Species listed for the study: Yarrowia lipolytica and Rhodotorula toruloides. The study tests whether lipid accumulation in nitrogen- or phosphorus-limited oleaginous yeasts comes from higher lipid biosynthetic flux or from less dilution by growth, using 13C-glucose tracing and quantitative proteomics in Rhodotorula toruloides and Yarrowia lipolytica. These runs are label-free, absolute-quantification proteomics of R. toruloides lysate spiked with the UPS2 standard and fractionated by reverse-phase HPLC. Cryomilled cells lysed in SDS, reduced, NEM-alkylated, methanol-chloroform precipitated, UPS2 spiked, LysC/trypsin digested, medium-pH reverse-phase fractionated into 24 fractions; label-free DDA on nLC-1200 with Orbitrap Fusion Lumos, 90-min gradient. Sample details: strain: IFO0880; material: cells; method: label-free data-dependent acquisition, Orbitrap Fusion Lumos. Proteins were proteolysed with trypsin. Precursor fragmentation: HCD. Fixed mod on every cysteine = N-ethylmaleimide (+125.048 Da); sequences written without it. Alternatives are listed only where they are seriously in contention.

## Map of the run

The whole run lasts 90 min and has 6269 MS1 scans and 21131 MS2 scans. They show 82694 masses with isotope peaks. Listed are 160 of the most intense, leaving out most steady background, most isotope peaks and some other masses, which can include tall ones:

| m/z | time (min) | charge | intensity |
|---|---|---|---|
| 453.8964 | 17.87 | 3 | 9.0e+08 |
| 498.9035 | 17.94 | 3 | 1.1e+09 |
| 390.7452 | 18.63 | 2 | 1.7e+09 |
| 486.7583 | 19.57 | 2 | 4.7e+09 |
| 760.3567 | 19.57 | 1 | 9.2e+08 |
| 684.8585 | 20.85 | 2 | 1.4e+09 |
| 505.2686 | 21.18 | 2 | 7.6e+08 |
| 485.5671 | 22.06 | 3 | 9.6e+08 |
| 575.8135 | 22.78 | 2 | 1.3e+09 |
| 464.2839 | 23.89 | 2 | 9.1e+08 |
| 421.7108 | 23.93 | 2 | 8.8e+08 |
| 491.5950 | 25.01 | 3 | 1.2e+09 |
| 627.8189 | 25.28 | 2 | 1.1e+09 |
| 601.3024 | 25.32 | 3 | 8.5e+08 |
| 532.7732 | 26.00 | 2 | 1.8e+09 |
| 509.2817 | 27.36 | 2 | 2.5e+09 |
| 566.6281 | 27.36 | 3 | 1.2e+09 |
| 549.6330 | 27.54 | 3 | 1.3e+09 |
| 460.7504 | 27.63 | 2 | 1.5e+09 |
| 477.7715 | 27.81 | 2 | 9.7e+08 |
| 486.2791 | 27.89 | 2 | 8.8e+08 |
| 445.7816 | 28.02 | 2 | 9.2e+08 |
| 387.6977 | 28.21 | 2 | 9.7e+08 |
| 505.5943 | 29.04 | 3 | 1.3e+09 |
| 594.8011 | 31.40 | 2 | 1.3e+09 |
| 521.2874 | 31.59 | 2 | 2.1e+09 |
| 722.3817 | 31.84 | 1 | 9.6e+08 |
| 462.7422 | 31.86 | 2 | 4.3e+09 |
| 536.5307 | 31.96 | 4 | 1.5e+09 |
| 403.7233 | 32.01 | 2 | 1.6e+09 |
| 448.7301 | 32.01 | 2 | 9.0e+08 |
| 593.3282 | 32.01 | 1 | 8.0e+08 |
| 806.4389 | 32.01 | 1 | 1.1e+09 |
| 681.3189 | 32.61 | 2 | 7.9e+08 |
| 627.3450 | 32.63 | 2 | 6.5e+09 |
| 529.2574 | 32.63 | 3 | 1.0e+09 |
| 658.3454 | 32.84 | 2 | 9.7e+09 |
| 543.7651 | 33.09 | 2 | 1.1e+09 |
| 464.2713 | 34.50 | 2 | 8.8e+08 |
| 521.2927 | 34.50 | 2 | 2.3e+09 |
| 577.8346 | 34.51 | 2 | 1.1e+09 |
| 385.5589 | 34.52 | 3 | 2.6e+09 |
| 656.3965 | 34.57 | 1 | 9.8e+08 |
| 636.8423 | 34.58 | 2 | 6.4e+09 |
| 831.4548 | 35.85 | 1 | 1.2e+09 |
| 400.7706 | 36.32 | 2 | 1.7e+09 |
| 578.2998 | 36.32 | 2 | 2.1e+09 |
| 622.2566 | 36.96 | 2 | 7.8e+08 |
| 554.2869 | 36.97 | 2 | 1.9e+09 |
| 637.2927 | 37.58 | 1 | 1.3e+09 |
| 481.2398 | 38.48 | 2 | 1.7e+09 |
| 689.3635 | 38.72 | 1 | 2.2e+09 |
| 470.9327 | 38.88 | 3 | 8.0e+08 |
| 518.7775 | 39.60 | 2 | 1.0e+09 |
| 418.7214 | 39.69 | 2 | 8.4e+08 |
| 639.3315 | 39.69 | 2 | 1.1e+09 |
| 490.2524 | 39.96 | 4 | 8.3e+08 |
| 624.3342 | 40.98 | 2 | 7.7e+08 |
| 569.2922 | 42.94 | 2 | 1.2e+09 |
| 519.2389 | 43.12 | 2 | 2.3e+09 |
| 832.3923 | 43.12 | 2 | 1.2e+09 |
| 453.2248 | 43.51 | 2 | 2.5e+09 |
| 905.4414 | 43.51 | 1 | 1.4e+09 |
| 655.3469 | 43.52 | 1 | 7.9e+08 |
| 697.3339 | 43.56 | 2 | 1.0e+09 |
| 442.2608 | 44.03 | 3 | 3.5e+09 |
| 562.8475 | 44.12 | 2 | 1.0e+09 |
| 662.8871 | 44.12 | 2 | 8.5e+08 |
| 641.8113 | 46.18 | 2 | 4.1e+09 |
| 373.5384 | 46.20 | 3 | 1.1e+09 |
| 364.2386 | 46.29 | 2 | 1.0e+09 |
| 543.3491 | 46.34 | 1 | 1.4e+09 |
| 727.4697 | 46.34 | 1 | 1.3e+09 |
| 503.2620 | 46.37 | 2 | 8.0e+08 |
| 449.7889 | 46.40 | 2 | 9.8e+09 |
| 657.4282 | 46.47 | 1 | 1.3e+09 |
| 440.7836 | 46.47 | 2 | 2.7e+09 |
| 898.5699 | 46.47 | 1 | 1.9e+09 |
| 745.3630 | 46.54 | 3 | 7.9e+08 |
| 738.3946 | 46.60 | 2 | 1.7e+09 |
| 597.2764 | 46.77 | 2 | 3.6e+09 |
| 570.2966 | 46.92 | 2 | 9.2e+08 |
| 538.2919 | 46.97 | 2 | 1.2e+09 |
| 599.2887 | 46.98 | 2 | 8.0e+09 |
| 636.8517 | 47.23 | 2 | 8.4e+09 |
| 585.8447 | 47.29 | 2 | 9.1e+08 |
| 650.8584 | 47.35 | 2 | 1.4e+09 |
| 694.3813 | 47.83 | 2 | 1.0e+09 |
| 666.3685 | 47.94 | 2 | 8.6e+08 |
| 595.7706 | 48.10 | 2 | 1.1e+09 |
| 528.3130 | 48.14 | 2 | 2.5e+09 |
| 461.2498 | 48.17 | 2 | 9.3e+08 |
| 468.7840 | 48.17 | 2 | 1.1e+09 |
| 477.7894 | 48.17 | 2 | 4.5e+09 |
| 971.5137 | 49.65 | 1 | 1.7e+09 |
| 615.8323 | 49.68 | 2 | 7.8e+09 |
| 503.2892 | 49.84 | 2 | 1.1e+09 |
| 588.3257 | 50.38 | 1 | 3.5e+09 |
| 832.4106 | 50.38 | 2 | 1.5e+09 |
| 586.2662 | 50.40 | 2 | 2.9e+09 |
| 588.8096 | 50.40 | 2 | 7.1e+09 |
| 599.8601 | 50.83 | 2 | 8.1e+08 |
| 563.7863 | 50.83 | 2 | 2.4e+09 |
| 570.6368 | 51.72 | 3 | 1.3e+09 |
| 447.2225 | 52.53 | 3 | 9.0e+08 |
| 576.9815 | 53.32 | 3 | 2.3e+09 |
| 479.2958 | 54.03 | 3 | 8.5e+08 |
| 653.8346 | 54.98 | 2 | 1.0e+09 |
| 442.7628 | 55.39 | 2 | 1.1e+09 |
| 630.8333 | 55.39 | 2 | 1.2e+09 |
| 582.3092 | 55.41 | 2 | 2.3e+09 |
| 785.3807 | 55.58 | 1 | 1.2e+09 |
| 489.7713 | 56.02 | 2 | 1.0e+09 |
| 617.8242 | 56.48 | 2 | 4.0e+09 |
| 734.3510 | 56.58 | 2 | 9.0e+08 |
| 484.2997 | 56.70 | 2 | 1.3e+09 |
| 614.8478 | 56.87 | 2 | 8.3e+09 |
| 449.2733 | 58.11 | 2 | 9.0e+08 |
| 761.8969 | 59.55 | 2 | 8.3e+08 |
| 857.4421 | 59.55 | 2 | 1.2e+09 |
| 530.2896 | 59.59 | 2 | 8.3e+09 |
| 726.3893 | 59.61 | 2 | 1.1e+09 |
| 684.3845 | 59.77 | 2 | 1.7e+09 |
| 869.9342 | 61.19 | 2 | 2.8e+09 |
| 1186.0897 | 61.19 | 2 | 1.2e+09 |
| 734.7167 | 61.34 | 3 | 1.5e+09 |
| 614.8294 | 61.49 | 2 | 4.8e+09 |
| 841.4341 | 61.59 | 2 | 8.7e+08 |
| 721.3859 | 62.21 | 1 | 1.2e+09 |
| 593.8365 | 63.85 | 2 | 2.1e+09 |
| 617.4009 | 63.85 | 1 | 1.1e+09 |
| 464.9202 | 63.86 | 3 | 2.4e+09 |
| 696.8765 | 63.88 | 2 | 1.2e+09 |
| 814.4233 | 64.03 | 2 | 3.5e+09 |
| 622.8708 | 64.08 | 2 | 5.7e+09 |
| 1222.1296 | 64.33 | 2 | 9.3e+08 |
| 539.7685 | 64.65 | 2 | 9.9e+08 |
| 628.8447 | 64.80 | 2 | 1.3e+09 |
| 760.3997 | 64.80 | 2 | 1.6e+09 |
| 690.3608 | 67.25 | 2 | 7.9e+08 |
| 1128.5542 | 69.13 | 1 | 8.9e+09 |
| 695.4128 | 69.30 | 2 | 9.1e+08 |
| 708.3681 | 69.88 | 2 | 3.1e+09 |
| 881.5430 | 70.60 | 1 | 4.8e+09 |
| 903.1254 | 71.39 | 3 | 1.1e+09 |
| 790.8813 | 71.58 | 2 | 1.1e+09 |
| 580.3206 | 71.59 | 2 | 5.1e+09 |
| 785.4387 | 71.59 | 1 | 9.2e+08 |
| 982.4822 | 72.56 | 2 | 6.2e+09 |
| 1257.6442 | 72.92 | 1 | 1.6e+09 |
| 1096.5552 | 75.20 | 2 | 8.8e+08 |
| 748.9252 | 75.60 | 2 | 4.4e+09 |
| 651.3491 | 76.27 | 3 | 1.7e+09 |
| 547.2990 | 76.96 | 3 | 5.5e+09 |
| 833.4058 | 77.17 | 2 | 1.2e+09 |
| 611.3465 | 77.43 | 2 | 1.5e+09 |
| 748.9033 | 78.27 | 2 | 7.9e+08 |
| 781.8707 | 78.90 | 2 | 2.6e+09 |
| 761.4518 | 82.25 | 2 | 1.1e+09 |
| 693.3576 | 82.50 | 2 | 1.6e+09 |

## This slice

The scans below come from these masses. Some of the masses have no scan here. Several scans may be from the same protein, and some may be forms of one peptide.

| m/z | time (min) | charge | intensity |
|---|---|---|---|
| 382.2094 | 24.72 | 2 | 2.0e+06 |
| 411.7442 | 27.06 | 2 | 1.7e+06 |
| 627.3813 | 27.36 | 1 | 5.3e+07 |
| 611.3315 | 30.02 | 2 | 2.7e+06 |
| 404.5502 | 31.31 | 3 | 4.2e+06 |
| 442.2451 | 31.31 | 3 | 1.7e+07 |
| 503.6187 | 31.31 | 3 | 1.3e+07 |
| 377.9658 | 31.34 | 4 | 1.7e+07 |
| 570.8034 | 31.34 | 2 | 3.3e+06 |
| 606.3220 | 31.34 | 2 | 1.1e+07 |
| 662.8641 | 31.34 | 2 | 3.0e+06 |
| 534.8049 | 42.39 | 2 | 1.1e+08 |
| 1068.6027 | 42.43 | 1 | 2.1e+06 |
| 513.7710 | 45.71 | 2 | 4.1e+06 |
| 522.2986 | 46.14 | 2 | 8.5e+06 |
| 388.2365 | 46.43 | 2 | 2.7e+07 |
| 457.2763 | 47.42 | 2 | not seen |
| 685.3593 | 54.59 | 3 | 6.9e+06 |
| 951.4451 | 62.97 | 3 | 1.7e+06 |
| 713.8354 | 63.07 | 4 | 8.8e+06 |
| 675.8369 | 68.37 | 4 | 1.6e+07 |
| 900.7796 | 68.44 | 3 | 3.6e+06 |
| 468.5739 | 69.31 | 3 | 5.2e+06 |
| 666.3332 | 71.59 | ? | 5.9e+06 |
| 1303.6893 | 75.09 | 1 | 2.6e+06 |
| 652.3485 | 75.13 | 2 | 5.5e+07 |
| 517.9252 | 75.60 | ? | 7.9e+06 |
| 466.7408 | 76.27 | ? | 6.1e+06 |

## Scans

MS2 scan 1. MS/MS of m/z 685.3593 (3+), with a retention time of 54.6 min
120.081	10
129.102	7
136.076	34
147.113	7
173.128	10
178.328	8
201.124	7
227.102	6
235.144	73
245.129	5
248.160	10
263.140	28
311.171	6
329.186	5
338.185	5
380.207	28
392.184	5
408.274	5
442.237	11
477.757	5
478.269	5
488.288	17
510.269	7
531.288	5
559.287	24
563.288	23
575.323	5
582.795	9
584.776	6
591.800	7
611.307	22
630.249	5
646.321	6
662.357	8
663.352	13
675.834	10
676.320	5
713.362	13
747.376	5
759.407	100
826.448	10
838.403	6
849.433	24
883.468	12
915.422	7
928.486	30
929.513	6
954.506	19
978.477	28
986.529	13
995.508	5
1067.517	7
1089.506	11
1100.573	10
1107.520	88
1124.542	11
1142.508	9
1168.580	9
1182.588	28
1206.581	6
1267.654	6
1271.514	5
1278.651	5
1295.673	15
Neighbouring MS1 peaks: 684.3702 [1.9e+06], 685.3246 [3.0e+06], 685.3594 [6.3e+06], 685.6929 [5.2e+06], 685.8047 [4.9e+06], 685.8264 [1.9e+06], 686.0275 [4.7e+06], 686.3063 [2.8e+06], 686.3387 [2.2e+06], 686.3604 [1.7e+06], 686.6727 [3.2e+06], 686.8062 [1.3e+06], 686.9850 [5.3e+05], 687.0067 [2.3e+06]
Candidates, best first: {"RETTAPGLGANGGIPSSPPFK": "99%"}
Annotated peaks: 147.113 -> y1 | 488.288 -> y4 | 575.323 -> y5 | 662.357 -> y6 | 759.407 -> y7 | 380.207 -> y7++ | 929.513 -> y9 | 986.529 -> y10 | 1100.573 -> y11 | 559.287 -> b5 | 713.362 -> b7 | 826.448 -> b8 | 883.468 -> b9 | 442.237 -> b9++ | 954.506 -> b10 | 477.757 -> b10++ | 563.288 -> b12++ | 1182.588 -> b13 | 591.800 -> b13++ | 1295.673 -> b14 | 129.102 -> y1-H2O | 582.795 -> b13-H2O++ | 1278.651 -> b14-NH3 | 531.288 -> a5 | 245.129 -> internal-PF | 510.269 -> internal-PGLGAN | 120.081 -> immonium F

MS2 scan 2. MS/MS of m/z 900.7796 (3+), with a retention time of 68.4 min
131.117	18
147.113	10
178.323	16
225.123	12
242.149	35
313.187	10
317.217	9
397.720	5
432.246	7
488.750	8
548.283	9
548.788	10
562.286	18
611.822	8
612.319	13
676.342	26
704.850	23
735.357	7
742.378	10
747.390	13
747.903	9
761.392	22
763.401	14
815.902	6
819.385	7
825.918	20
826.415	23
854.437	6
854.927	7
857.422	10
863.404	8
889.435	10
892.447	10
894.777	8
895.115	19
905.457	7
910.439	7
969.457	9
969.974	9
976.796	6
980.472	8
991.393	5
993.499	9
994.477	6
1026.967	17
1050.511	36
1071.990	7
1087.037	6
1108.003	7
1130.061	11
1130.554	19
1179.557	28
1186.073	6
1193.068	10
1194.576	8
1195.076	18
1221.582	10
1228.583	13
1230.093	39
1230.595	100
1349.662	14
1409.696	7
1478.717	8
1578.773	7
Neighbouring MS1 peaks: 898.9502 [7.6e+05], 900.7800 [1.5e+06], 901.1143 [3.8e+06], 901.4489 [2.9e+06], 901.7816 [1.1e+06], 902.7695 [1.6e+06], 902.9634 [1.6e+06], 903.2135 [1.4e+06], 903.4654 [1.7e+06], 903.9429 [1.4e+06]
Candidates, best first: {"LQAESGRPHFVEGLEGTESMLDAVK": "99%"}
Annotated peaks: 147.113 -> y1 | 317.217 -> y3 | 432.246 -> y4 | 763.401 -> y7 | 892.447 -> y8 | 993.499 -> y9 | 1050.511 -> y10 | 1179.557 -> y11 | 1349.662 -> y13 | 1478.717 -> y14 | 1130.061 -> y21++ | 1194.576 -> y22++ | 1230.093 -> y23++ | 242.149 -> b2 | 313.187 -> b3 | 742.378 -> b7 | 488.750 -> b9++ | 562.286 -> b10++ | 611.822 -> b11++ | 676.342 -> b12++ | 704.850 -> b13++ | 761.392 -> b14++ | 825.918 -> b15++ | 854.437 -> b16++ | 969.457 -> b18++ | 1186.073 -> y22-NH3++ | 1221.582 -> y23-NH3++ | 225.123 -> b2-NH3 | 894.777 -> precursor-H2O+++ | 895.115 -> precursor-NH3+++ | 826.415 -> b15++ iso1 | 1130.554 -> y21++ iso1 | 1195.076 -> y22++ iso1 | 1230.595 -> y23++ iso1

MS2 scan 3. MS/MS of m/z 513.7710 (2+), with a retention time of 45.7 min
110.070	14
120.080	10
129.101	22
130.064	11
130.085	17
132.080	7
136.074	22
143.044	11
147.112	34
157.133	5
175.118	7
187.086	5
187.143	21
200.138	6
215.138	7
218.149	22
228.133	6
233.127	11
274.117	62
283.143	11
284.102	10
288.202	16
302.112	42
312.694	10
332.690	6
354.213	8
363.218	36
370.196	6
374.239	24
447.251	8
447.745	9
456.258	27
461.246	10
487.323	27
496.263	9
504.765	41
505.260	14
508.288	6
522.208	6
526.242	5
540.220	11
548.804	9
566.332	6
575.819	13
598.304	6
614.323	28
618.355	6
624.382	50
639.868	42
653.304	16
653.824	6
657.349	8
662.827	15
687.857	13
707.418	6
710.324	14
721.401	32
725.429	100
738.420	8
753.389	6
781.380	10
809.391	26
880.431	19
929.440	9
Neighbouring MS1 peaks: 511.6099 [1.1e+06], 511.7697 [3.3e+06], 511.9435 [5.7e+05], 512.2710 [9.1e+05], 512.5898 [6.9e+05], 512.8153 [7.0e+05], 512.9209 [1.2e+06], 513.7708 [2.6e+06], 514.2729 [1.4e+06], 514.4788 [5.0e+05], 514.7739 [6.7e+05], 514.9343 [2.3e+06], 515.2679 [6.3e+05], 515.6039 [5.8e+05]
Candidates, best first: {"DWTHLGVAK": "99%"}
Annotated peaks: 147.112 -> y1 | 218.149 -> y2 | 374.239 -> y4 | 487.323 -> y5 | 624.382 -> y6 | 312.694 -> y6++ | 725.429 -> y7 | 363.218 -> y7++ | 456.258 -> y8++ | 302.112 -> b2 | 540.220 -> b4 | 653.304 -> b5 | 710.324 -> b6 | 809.391 -> b7 | 880.431 -> b8 | 129.101 -> y1-H2O | 130.085 -> y1-NH3 | 200.138 -> y2-H2O | 707.418 -> y7-H2O | 354.213 -> y7-H2O++ | 447.251 -> y8-H2O++ | 447.745 -> y8-NH3++ | 284.102 -> b2-H2O | 522.208 -> b4-H2O | 274.117 -> a2 | 504.765 -> precursor-H2O++ | 505.260 -> precursor-NH3++ | 228.133 -> internal-GVA | 110.070 -> immonium H

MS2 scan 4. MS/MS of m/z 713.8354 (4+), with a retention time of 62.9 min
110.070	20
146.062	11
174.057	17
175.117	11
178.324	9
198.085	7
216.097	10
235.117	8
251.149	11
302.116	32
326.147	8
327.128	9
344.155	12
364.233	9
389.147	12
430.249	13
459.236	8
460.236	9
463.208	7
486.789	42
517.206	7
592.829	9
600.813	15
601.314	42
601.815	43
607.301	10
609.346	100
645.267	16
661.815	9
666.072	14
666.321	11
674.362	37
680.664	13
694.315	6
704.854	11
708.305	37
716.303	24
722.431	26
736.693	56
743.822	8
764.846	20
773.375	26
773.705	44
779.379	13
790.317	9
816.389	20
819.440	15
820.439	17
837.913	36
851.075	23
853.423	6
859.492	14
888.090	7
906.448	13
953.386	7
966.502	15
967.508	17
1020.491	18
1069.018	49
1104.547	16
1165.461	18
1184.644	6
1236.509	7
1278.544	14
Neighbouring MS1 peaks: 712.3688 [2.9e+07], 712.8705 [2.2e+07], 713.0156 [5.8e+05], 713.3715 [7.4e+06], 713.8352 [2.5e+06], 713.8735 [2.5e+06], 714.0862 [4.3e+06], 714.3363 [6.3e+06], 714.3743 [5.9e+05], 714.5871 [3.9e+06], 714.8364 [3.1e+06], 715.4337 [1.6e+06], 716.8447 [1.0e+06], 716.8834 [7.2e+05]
Candidates, best first: {"[+42.0106]-MQSQQAPPMHPDDYPDIHLPSHLR": "99%"}
Annotated peaks: 175.117 -> y1 | 609.346 -> y5 | 722.431 -> y6 | 859.492 -> y7 | 430.249 -> y7++ | 486.789 -> y8++ | 1184.644 -> y10 | 592.829 -> y10++ | 674.362 -> y11++ | 837.913 -> y14++ | 906.448 -> y15++ | 1020.491 -> y17++ | 680.664 -> y17+++ | 1069.018 -> y18++ | 1104.547 -> y19++ | 736.693 -> y19+++ | 779.379 -> y20+++ | 851.075 -> y22+++ | 174.057 -> b1 | 302.116 -> b2 | 389.147 -> b3 | 517.206 -> b4 | 645.267 -> b5 | 716.303 -> b6 | 146.062 -> a1 | 198.085 -> internal-QS-H2O | 216.097 -> internal-QS | 235.117 -> internal-HP | 251.149 -> internal-IH | 326.147 -> internal-QSQ-H2O | 344.155 -> internal-QSQ | 364.233 -> internal-IHL | 110.070 -> immonium H

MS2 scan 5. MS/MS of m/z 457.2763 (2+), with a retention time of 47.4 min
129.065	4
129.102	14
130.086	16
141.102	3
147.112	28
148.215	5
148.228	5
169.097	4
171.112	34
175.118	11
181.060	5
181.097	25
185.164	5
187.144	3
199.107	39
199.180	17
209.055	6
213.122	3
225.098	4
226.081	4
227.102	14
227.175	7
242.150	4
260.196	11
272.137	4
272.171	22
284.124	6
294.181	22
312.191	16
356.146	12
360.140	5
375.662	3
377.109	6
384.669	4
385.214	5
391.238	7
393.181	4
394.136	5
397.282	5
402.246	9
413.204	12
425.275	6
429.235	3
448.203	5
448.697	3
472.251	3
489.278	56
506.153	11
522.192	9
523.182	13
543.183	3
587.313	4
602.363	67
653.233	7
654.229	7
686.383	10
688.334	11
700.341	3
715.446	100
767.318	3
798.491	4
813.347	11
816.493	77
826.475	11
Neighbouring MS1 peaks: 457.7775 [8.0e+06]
Candidates, best first: {"PTLISINR": "99%"}
Annotated peaks: 175.118 -> y1 | 402.246 -> y3 | 489.278 -> y4 | 602.363 -> y5 | 715.446 -> y6 | 816.493 -> y7 | 199.107 -> b2 | 312.191 -> b3 | 425.275 -> b4 | 272.137 -> y2-NH3 | 472.251 -> y4-NH3 | 181.097 -> b2-H2O | 294.181 -> b3-H2O | 171.112 -> a2 | 397.282 -> a4 | 199.180 -> internal-LI-CO | 227.175 -> internal-LI

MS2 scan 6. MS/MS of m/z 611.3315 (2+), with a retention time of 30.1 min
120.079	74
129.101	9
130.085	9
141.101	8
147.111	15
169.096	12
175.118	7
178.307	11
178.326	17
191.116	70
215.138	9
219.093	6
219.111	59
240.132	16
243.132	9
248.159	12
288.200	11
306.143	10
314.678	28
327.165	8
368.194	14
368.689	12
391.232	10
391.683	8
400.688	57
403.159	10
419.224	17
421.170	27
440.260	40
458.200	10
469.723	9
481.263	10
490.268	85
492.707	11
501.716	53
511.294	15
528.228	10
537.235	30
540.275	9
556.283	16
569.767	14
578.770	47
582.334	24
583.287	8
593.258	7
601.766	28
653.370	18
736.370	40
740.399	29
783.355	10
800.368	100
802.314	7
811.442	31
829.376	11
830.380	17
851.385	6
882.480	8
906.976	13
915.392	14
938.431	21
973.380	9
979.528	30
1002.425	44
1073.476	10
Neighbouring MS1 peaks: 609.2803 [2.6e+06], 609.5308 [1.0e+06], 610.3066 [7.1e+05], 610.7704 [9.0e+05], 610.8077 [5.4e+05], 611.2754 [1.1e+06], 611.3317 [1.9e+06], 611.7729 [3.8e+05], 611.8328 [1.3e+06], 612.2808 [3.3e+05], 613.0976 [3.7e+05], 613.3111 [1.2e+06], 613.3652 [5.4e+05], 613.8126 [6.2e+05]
Candidates, best first: {"LEPAASAAAPPAR": "99%"}
Annotated peaks: 175.118 -> y1 | 440.260 -> y4 | 511.294 -> y5 | 582.334 -> y6 | 653.370 -> y7 | 740.399 -> y8 | 811.442 -> y9 | 882.480 -> y10 | 979.528 -> y11 | 490.268 -> y11++ | 243.132 -> b2 | 481.263 -> y11-H2O++ | 215.138 -> a2 | 240.132 -> internal-PAA | 327.165 -> internal-PAAS

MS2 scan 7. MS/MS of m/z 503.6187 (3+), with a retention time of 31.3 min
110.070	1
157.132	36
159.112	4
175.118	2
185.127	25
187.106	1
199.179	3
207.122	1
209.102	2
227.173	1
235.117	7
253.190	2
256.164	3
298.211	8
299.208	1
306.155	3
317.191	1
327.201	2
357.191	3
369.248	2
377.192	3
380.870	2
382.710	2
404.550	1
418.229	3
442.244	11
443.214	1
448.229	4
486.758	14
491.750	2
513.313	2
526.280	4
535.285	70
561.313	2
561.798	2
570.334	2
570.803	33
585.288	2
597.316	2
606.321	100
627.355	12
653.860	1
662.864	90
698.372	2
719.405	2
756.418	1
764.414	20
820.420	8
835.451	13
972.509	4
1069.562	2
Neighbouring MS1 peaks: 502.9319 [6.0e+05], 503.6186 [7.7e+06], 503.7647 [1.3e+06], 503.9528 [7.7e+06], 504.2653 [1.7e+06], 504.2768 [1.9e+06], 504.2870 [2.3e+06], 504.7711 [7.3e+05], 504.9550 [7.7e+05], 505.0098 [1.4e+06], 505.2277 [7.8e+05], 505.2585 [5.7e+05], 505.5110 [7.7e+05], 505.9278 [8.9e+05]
Candidates, best first: {"ALIAAPHAHGGPVAAR": "99%"}
Annotated peaks: 175.118 -> y1 | 317.191 -> y3 | 513.313 -> y5 | 570.334 -> y6 | 627.355 -> y7 | 764.414 -> y8 | 382.710 -> y8++ | 835.451 -> y9 | 418.229 -> y9++ | 972.509 -> y10 | 486.758 -> y10++ | 1069.562 -> y11 | 535.285 -> y11++ | 570.803 -> y12++ | 606.321 -> y13++ | 404.550 -> y13+++ | 662.864 -> y14++ | 442.244 -> y14+++ | 719.405 -> y15++ | 185.127 -> b2 | 298.211 -> b3 | 369.248 -> b4 | 157.132 -> a2 | 199.179 -> internal-LI-CO | 207.122 -> internal-PH-CO | 209.102 -> internal-HA | 227.173 -> internal-LI | 235.117 -> internal-PH | 256.164 -> internal-IAA | 306.155 -> internal-APH | 377.192 -> internal-AAPH | 443.214 -> internal-PHAH | 110.070 -> immonium H

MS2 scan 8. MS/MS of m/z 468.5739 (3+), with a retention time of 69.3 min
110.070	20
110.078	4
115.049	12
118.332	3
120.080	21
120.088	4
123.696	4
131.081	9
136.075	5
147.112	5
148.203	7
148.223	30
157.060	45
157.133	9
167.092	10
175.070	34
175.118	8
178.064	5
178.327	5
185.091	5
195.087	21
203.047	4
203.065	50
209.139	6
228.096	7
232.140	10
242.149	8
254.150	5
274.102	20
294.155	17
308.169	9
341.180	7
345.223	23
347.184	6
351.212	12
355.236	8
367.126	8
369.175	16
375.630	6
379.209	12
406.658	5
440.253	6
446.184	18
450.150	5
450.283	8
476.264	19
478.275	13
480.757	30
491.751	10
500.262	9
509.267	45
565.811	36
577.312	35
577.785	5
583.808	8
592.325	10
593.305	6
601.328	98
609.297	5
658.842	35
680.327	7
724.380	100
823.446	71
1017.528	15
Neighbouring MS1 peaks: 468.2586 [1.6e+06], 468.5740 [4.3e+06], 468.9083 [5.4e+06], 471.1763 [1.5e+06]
Candidates, best first: {"SDALGHVFTMIGR": "99%"}
Annotated peaks: 175.118 -> y1 | 232.140 -> y2 | 345.223 -> y3 | 476.264 -> y4 | 577.312 -> y5 | 724.380 -> y6 | 823.446 -> y7 | 480.757 -> y8++ | 1017.528 -> y9 | 509.267 -> y9++ | 565.811 -> y10++ | 601.328 -> y11++ | 658.842 -> y12++ | 203.065 -> b2 | 274.102 -> b3 | 500.262 -> y9-H2O++ | 592.325 -> y11-H2O++ | 369.175 -> b4-H2O | 577.785 -> b11-H2O++ | 175.070 -> a2 | 167.092 -> internal-GH-CO | 195.087 -> internal-GH | 242.149 -> internal-ALG | 294.155 -> internal-GHV | 308.169 -> internal-LGH | 379.209 -> internal-ALGH | 110.070 -> immonium H | 120.080 -> immonium F

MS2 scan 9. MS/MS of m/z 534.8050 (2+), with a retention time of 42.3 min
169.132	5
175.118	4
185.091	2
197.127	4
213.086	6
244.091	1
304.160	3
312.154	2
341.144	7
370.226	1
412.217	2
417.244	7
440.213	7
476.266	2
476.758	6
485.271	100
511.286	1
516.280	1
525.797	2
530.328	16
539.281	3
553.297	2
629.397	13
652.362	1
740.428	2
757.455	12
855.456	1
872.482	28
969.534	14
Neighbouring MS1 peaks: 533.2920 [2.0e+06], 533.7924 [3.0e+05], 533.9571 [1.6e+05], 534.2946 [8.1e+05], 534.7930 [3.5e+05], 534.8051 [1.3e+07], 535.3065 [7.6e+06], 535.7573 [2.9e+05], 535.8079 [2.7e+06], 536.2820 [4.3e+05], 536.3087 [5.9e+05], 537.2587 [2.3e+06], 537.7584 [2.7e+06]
Candidates, best first: {"VPDQVIIER": "99%"}
Annotated peaks: 175.118 -> y1 | 304.160 -> y2 | 417.244 -> y3 | 530.328 -> y4 | 629.397 -> y5 | 757.455 -> y6 | 872.482 -> y7 | 969.534 -> y8 | 485.271 -> y8++ | 197.127 -> b2 | 312.154 -> b3 | 440.213 -> b4 | 539.281 -> b5 | 652.362 -> b6 | 740.428 -> y6-NH3 | 370.226 -> y6-H2O++ | 855.456 -> y7-NH3 | 476.266 -> y8-H2O++ | 476.758 -> y8-NH3++ | 169.132 -> a2 | 412.217 -> a4 | 511.286 -> a5 | 525.797 -> precursor-H2O++ | 185.091 -> internal-PD-CO | 213.086 -> internal-PD | 244.091 -> internal-DQ | 341.144 -> internal-PDQ | 553.297 -> internal-PDQVI

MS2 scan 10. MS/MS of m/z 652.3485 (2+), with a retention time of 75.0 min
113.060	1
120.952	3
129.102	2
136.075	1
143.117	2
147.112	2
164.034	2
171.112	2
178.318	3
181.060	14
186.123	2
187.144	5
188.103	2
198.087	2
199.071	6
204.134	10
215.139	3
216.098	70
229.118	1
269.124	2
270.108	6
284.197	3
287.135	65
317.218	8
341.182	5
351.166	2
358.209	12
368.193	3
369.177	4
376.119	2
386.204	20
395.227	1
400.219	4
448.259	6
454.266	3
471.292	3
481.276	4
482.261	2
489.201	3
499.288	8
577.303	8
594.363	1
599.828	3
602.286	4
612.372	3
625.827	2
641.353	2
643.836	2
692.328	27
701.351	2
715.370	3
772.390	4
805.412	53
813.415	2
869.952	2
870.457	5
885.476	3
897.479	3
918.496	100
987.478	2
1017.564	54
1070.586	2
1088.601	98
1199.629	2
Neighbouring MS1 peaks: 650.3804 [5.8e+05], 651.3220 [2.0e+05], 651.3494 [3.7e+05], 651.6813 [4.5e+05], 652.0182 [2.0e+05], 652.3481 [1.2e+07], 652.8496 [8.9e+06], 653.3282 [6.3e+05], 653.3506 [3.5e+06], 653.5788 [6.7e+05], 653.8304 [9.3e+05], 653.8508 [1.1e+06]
Candidates, best first: {"SQAVLLDEMLGK": "99%"}
Annotated peaks: 147.112 -> y1 | 204.134 -> y2 | 317.218 -> y3 | 448.259 -> y4 | 577.303 -> y5 | 692.328 -> y6 | 805.412 -> y7 | 918.496 -> y8 | 1017.564 -> y9 | 1088.601 -> y10 | 216.098 -> b2 | 287.135 -> b3 | 386.204 -> b4 | 499.288 -> b5 | 612.372 -> b6 | 987.478 -> b9 | 129.102 -> y1-H2O | 186.123 -> y2-H2O | 1070.586 -> y10-H2O | 1199.629 -> y11-NH3 | 599.828 -> y11-H2O++ | 198.087 -> b2-H2O | 199.071 -> b2-NH3 | 269.124 -> b3-H2O | 270.108 -> b3-NH3 | 368.193 -> b4-H2O | 369.177 -> b4-NH3 | 481.276 -> b5-H2O | 482.261 -> b5-NH3 | 594.363 -> b6-H2O | 188.103 -> a2 | 358.209 -> a4 | 471.292 -> a5 | 643.836 -> precursor-NH3++ | 143.117 -> internal-AV-CO | 171.112 -> internal-AV | 229.118 -> internal-LD | 284.197 -> internal-AVL | 376.119 -> internal-DEM | 489.201 -> internal-LDEM

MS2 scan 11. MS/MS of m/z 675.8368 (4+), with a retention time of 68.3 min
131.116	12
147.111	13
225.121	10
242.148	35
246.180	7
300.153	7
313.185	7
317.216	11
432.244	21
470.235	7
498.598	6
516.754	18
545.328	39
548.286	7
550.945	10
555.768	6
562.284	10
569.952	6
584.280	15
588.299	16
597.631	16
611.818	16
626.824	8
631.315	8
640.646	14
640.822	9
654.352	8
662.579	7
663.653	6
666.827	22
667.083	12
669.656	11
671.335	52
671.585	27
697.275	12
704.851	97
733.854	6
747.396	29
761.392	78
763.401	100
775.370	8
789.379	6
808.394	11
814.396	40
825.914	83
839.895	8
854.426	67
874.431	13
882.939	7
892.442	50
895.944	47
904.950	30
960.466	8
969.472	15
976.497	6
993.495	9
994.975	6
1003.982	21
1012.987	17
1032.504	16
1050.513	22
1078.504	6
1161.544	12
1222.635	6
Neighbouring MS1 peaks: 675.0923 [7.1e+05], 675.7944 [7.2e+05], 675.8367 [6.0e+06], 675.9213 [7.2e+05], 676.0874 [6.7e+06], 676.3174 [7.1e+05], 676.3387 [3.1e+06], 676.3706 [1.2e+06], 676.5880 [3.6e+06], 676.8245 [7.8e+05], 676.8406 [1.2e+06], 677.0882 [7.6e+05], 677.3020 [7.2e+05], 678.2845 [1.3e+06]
Same neutral mass as scan 2, at another charge and at about the same time. Recurring here: scan 2's b18++, y1, y3, y4, y7, y8, y9 and y10.
Candidates, best first: {"LQAESGRPHFVEGLEGTESMLDAVK": "99%"}
Annotated peaks: 147.111 -> y1 | 246.180 -> y2 | 317.216 -> y3 | 432.244 -> y4 | 545.328 -> y5 | 763.401 -> y7 | 892.442 -> y8 | 993.495 -> y9 | 1050.513 -> y10 | 789.379 -> y15++ | 242.148 -> b2 | 313.185 -> b3 | 976.497 -> b9 | 562.284 -> b10++ | 1222.635 -> b11 | 611.818 -> b11++ | 704.851 -> b13++ | 470.235 -> b13+++ | 761.392 -> b14++ | 825.914 -> b15++ | 550.945 -> b15+++ | 854.426 -> b16++ | 569.952 -> b16+++ | 904.950 -> b17++ | 969.472 -> b18++ | 1012.987 -> b19++ | 1078.504 -> b20++ | 874.431 -> y8-H2O | 1032.504 -> y10-H2O | 516.754 -> y10-H2O++ | 1161.544 -> y11-H2O | 666.827 -> y13-NH3++ | 225.121 -> b2-NH3 | 895.944 -> b17-H2O++ | 960.466 -> b18-H2O++ | 1003.982 -> b19-H2O++ | 671.335 -> precursor-H2O++++ | 671.585 -> precursor-NH3++++ | 300.153 -> internal-EGL

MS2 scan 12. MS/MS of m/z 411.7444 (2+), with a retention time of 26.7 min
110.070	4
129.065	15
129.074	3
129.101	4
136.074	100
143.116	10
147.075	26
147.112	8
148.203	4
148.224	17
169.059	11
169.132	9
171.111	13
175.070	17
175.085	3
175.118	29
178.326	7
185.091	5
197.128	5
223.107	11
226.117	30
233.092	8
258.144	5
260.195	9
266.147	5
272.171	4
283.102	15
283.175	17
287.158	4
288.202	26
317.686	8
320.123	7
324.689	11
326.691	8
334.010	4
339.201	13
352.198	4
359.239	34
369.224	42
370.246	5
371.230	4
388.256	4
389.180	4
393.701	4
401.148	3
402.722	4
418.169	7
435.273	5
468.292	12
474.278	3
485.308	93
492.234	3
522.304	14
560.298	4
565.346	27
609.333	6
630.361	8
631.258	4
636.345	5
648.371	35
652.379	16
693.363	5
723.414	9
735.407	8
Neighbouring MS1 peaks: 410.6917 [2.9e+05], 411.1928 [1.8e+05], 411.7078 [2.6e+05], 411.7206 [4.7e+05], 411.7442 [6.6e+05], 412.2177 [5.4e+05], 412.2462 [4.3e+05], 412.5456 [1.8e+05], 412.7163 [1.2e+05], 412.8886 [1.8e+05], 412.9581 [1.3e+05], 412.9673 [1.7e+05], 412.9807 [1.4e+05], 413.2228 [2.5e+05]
Candidates, best first: {"VASPVPPR": "99%"}
Annotated peaks: 175.118 -> y1 | 272.171 -> y2 | 369.224 -> y3 | 468.292 -> y4 | 565.346 -> y5 | 283.175 -> y5++ | 652.379 -> y6 | 326.691 -> y6++ | 723.414 -> y7 | 171.111 -> b2 | 258.144 -> b3 | 648.371 -> b7 | 352.198 -> y3-NH3 | 317.686 -> y6-H2O++ | 630.361 -> b7-H2O | 143.116 -> a2

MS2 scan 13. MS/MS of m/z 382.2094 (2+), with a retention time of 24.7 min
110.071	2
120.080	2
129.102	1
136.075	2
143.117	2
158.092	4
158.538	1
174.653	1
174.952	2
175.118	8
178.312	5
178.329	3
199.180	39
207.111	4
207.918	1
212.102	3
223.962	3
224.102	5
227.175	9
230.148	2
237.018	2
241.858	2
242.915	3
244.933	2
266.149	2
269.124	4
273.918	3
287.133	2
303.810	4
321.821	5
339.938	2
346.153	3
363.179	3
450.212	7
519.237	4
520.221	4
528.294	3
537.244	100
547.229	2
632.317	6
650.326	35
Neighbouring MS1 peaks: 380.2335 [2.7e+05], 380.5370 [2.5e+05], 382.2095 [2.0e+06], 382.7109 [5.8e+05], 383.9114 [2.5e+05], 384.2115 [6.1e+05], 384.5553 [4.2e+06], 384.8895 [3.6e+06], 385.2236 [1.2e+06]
Candidates, best first: {"ILSSGMR": "99%"}
Annotated peaks: 175.118 -> y1 | 363.179 -> y3 | 450.212 -> y4 | 537.244 -> y5 | 269.124 -> y5++ | 650.326 -> y6 | 227.175 -> b2 | 158.092 -> y1-NH3 | 346.153 -> y3-NH3 | 519.237 -> y5-H2O | 520.221 -> y5-NH3 | 632.317 -> y6-H2O | 199.180 -> a2

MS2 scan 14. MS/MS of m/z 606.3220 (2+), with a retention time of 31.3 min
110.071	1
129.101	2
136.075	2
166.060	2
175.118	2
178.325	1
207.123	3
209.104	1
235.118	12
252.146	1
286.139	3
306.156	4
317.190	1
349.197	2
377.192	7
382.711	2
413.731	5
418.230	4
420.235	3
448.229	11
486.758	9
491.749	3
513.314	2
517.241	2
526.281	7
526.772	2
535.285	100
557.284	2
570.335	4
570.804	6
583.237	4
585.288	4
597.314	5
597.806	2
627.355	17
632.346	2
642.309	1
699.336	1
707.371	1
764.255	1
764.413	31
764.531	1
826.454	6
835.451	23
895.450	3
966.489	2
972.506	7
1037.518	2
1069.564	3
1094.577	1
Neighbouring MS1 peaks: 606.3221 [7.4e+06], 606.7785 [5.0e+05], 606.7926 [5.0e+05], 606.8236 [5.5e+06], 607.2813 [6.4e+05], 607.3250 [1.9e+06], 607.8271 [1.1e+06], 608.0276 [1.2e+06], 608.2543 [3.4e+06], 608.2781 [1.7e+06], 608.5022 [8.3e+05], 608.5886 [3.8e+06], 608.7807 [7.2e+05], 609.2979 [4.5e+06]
Compared with scan 7, this peptide measures about 297.20 Da lighter. The peaks in common include scan 7's y8++, y9, y9++, y10, y10++, y11, y11++ and y12++.
Candidates, best first: {"AAPHAHGGPVAAR": "99%"}
Annotated peaks: 175.118 -> y1 | 317.190 -> y3 | 513.314 -> y5 | 570.335 -> y6 | 627.355 -> y7 | 764.413 -> y8 | 382.711 -> y8++ | 835.451 -> y9 | 418.230 -> y9++ | 972.506 -> y10 | 486.758 -> y10++ | 1069.564 -> y11 | 535.285 -> y11++ | 570.804 -> y12++ | 377.192 -> b4 | 448.229 -> b5 | 585.288 -> b6 | 642.309 -> b7 | 699.336 -> b8 | 895.450 -> b10 | 966.489 -> b11 | 1037.518 -> b12 | 526.772 -> y11-NH3++ | 349.197 -> a4 | 420.235 -> a5 | 597.314 -> precursor-H2O++ | 597.806 -> precursor-NH3++ | 207.123 -> internal-PH-CO | 209.104 -> internal-HA | 235.118 -> internal-PH | 306.156 -> internal-APH | 110.071 -> immonium H

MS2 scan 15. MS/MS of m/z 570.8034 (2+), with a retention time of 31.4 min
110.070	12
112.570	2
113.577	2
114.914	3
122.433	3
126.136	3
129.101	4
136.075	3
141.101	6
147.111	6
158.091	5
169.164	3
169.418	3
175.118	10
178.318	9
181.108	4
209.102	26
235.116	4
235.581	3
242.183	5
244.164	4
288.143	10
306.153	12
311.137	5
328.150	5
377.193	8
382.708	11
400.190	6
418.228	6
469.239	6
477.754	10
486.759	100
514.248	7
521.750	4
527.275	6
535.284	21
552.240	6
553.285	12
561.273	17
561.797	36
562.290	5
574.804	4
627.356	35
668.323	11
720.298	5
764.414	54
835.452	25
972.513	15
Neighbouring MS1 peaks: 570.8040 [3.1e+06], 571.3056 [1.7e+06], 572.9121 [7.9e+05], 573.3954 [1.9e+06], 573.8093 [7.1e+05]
Against scan 14, this peptide measures about 71.04 Da lighter. The two peak together, so the shorter may have broken off the longer in the ion source. Recurring here: that scan's y7, y8, y8++, y9, y9++, y10, y10++ and y11++. Moved by the same mass: scan 14's b4 to 306.153 (b3 here), b5 to 377.193 (b4 here), b6 to 514.248 (b5 here).
Candidates, best first: {"APHAHGGPVAAR": "99%"}
Annotated peaks: 175.118 -> y1 | 627.356 -> y7 | 764.414 -> y8 | 382.708 -> y8++ | 835.452 -> y9 | 418.228 -> y9++ | 972.513 -> y10 | 486.759 -> y10++ | 535.284 -> y11++ | 306.153 -> b3 | 377.193 -> b4 | 514.248 -> b5 | 158.091 -> y1-NH3 | 288.143 -> b3-H2O | 141.101 -> a2 | 561.797 -> precursor-H2O++ | 562.290 -> precursor-NH3++ | 181.108 -> internal-HA-CO | 209.102 -> internal-HA | 235.116 -> internal-PH | 110.070 -> immonium H

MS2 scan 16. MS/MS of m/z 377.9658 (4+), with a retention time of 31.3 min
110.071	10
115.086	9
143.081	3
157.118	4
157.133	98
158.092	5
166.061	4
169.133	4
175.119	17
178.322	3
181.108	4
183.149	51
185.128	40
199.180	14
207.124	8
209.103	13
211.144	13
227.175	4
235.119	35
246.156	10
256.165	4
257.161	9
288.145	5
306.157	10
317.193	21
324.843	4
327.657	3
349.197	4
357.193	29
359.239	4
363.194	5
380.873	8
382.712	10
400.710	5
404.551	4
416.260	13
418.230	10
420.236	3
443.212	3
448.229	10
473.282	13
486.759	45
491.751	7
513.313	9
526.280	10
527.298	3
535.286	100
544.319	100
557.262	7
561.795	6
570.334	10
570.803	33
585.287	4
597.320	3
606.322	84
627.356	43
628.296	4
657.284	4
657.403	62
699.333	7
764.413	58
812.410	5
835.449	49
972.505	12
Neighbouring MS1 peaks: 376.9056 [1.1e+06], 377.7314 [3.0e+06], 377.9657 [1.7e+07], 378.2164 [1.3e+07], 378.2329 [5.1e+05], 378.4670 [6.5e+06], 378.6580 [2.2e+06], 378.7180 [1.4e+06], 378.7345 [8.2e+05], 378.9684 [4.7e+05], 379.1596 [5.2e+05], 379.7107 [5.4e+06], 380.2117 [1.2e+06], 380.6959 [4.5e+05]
The same neutral mass as scan 7, at another charge and at about the same time. Recurring here: that scan's y9, y9++, y10, y10++, y11++, y12++, y13++ and y13+++.
Candidates, best first: {"ALIAAPHAHGGPVAAR": "99%"}
Annotated peaks: 175.119 -> y1 | 246.156 -> y2 | 317.193 -> y3 | 416.260 -> y4 | 513.313 -> y5 | 257.161 -> y5++ | 570.334 -> y6 | 627.356 -> y7 | 764.413 -> y8 | 382.712 -> y8++ | 835.449 -> y9 | 418.230 -> y9++ | 972.505 -> y10 | 486.759 -> y10++ | 324.843 -> y10+++ | 535.286 -> y11++ | 357.193 -> y11+++ | 570.803 -> y12++ | 380.873 -> y12+++ | 606.322 -> y13++ | 404.551 -> y13+++ | 185.128 -> b2 | 158.092 -> y1-NH3 | 157.133 -> a2 | 115.086 -> internal-AA-CO | 143.081 -> internal-AA | 181.108 -> internal-HA-CO | 199.180 -> internal-LI-CO | 207.124 -> internal-PH-CO | 209.103 -> internal-HA | 227.175 -> internal-LI | 235.119 -> internal-PH | 256.165 -> internal-IAA | 306.157 -> internal-APH | 443.212 -> internal-PHAH | 110.071 -> immonium H

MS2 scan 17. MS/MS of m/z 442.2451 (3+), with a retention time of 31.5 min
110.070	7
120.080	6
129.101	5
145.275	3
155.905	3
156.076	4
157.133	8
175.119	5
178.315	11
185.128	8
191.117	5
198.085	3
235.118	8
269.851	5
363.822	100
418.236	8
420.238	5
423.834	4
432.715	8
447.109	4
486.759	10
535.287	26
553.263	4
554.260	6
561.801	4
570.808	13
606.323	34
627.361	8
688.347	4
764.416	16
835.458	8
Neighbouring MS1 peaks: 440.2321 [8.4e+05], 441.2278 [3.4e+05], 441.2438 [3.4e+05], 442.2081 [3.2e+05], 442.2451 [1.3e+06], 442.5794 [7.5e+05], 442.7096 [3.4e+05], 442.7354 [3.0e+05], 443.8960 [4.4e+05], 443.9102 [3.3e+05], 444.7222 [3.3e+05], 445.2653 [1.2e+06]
Against scan 14, this peptide measures about 113.08 Da heavier. The peaks in common include scan 14's y1, y7, y8, y9, y9++, y10++, y11++ and y12++.
Candidates, best first: {"IAAPHAHGGPVAAR": "99%"}
Annotated peaks: 175.119 -> y1 | 627.361 -> y7 | 764.416 -> y8 | 835.458 -> y9 | 418.236 -> y9++ | 486.759 -> y10++ | 535.287 -> y11++ | 570.808 -> y12++ | 606.323 -> y13++ | 185.128 -> b2 | 157.133 -> a2 | 235.118 -> internal-PH | 110.070 -> immonium H

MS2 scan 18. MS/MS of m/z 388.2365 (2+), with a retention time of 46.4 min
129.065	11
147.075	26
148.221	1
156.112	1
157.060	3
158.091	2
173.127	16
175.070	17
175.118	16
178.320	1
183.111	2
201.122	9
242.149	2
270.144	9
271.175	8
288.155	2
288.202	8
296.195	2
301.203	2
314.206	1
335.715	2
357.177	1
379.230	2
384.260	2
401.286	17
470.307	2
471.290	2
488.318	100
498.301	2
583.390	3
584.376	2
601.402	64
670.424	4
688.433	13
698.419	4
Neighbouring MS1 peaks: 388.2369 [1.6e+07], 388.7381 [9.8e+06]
Candidates, best first: {"SSLSLLR": "45%", "SSLSLIR": "45%", "SSLSILR": "10%"}
The sequence fits with Ile and with Leu.
Annotated peaks for the leading candidate: 175.118 -> y1 | 288.202 -> y2 | 401.286 -> y3 | 488.318 -> y4 | 601.402 -> y5 | 301.203 -> y5++ | 688.433 -> y6 | 175.070 -> b2 | 288.155 -> b3 | 158.091 -> y1-NH3 | 271.175 -> y2-NH3 | 384.260 -> y3-NH3 | 470.307 -> y4-H2O | 471.290 -> y4-NH3 | 583.390 -> y5-H2O | 584.376 -> y5-NH3 | 670.424 -> y6-H2O | 335.715 -> y6-H2O++ | 157.060 -> b2-H2O | 270.144 -> b3-H2O | 357.177 -> b4-H2O | 147.075 -> a2 | 379.230 -> precursor-H2O++ | 173.127 -> internal-SL-CO | 183.111 -> internal-SL-H2O | 201.122 -> internal-SL | 296.195 -> internal-LSL-H2O | 314.206 -> internal-LSL

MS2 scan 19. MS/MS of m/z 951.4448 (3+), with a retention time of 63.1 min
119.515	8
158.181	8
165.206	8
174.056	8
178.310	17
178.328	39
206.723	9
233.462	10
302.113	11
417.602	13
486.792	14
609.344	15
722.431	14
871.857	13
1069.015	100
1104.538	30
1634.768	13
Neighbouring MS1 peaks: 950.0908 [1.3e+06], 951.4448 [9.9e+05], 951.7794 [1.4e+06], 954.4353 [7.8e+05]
Same neutral mass as scan 4, at another charge and at about the same time. Recurring here: that scan's b1, b2, y5, y6, y8++, y18++ and y19++.
Candidates, best first: {"[+42.0106]-MQSQQAPPMHPDDYPDIHLPSHLR": "90%"}
Annotated peaks: 609.344 -> y5 | 722.431 -> y6 | 486.792 -> y8++ | 1069.015 -> y18++ | 1104.538 -> y19++ | 174.056 -> b1 | 302.113 -> b2

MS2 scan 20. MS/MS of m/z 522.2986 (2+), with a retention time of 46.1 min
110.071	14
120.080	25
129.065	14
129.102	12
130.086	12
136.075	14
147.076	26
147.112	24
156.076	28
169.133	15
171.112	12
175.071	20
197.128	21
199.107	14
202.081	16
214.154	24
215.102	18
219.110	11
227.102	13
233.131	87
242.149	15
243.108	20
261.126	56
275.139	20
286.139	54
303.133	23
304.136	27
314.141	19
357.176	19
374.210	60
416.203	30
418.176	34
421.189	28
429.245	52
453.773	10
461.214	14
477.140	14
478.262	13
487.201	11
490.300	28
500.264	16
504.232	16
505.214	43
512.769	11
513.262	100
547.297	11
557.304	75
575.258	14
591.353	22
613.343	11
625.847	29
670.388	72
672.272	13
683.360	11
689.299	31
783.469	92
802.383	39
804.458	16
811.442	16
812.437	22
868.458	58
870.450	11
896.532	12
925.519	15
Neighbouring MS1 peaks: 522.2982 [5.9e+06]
Candidates, best first: {"M[+15.9949]ILLGAPGAGK": "99%"}
Annotated peaks: 147.112 -> y1 | 429.245 -> y5 | 557.304 -> y7 | 670.388 -> y8 | 783.469 -> y9 | 261.126 -> b2 | 374.210 -> b3 | 129.102 -> y1-H2O | 130.086 -> y1-NH3 | 197.128 -> b2-CH4SO | 233.131 -> a2 | 490.300 -> precursor-CH4SO++ | 242.149 -> internal-LGA

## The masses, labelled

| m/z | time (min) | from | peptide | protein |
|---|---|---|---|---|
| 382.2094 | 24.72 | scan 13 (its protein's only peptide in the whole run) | ILSSGMR | BY PROTMAP: gi|472587131|gb|EMS24630.1| kynurenine/2-aminoadipate aminotransferase [Rhodosporidium toruloides NP11] gi|647394683|emb|CDR35916.1| RHTO0S01e10088g1_1 [Rhodosporidium toruloides] (A0A0K3CA58) (rests on one peptide) |
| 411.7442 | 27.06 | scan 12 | VASPVPPR | Alpha-1,3/1,6-mannosyltransferase ALG2 (A0A2S9ZZR1) |
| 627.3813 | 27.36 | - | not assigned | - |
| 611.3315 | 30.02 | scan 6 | LEPAASAAAPPAR | FGENESH: predicted gene_8.231 protein (A0A0K3CJ44) |
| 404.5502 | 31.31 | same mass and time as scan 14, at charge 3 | AAPHAHGGPVAAR | Mitochondrial protein (A0A0K3CFL5) |
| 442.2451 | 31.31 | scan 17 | IAAPHAHGGPVAAR | Mitochondrial protein (A0A0K3CFL5) |
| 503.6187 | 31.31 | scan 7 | ALIAAPHAHGGPVAAR | Mitochondrial protein (A0A0K3CFL5) |
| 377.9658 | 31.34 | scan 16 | ALIAAPHAHGGPVAAR | Mitochondrial protein (A0A0K3CFL5) |
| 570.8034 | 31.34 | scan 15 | APHAHGGPVAAR | Mitochondrial protein (A0A0K3CFL5) |
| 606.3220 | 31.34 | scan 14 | AAPHAHGGPVAAR | Mitochondrial protein (A0A0K3CFL5) |
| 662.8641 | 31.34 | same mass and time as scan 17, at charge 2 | IAAPHAHGGPVAAR | Mitochondrial protein (A0A0K3CFL5) |
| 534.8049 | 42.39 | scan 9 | VPDQVIIER | Adenylate kinase-domain containing protein (A0A0K3CDK3) |
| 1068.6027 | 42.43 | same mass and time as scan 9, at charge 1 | VPDQVIIER | Adenylate kinase-domain containing protein (A0A0K3CDK3) |
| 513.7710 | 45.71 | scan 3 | DWTHLGVAK | phosphatidate phosphatase (A0A0K3C714) |
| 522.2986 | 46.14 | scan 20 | M[+15.9949]ILLGAPGAGK | Adenylate kinase-domain containing protein (A0A0K3CDK3) |
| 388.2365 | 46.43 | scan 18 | SSLSLLR (I or L uncertain) | a variant or close relative of FGENESH: predicted gene_8.231 protein (A0A0K3CJ44) |
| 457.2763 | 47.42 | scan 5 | PTLISINR | Alpha-1,3/1,6-mannosyltransferase ALG2 (A0A2S9ZZR1) |
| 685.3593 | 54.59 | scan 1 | RETTAPGLGANGGIPSSPPFK | FGENESH: predicted gene_8.231 protein (A0A0K3CJ44) |
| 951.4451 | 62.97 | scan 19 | [+42.0106]-MQSQQAPPMHPDDYPDIHLPSHLR | Alpha-1,3/1,6-mannosyltransferase ALG2 (A0A2S9ZZR1) |
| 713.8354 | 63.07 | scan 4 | [+42.0106]-MQSQQAPPMHPDDYPDIHLPSHLR | Alpha-1,3/1,6-mannosyltransferase ALG2 (A0A2S9ZZR1) |
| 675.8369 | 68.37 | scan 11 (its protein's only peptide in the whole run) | LQAESGRPHFVEGLEGTESMLDAVK | Major facilitator superfamily domain-containing protein (A0A2T0A6V2) (rests on one peptide) |
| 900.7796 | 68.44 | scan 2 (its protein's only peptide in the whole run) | LQAESGRPHFVEGLEGTESMLDAVK | Major facilitator superfamily domain-containing protein (A0A2T0A6V2) (rests on one peptide) |
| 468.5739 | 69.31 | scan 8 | SDALGHVFTMIGR | phosphatidate phosphatase (A0A0K3C714) |
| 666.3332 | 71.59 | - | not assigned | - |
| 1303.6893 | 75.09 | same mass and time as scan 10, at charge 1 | SQAVLLDEMLGK | Adenylate kinase-domain containing protein (A0A0K3CDK3) |
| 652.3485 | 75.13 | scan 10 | SQAVLLDEMLGK | Adenylate kinase-domain containing protein (A0A0K3CDK3) |
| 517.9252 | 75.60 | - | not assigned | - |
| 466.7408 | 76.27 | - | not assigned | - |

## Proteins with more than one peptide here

- Scans 1, 6 and 18: 3 peptides of FGENESH: predicted gene_8.231 protein (FGENESH: predicted gene_8.231, A0A0K3CJ44) or of its close relatives.
- Scans 3 and 8: 2 peptides of phosphatidate phosphatase (FGENESH: predicted gene_2.504, A0A0K3C714). These scans cover residues 766-787 of its 1133 residues.
- Scans 4, 5, 12 and 19: 3 peptides of Alpha-1,3/1,6-mannosyltransferase ALG2 (AAT19DRAFT_10095, A0A2S9ZZR1). These scans cover residues 20-43, 306-313 and 381-388 of its 592 residues.
- Scans 7, 14, 15, 16 and 17: 4 peptides of Mitochondrial protein (FGENESH: predicted gene_6.68, A0A0K3CFL5). These scans cover residues 12-27 of its 287 residues.
- Scans 9, 10 and 20: 3 peptides of Adenylate kinase-domain containing protein (FGENESH: predicted gene_7.30, A0A0K3CDK3). These scans cover residues 47-57, 134-145 and 158-166 of its 268 residues.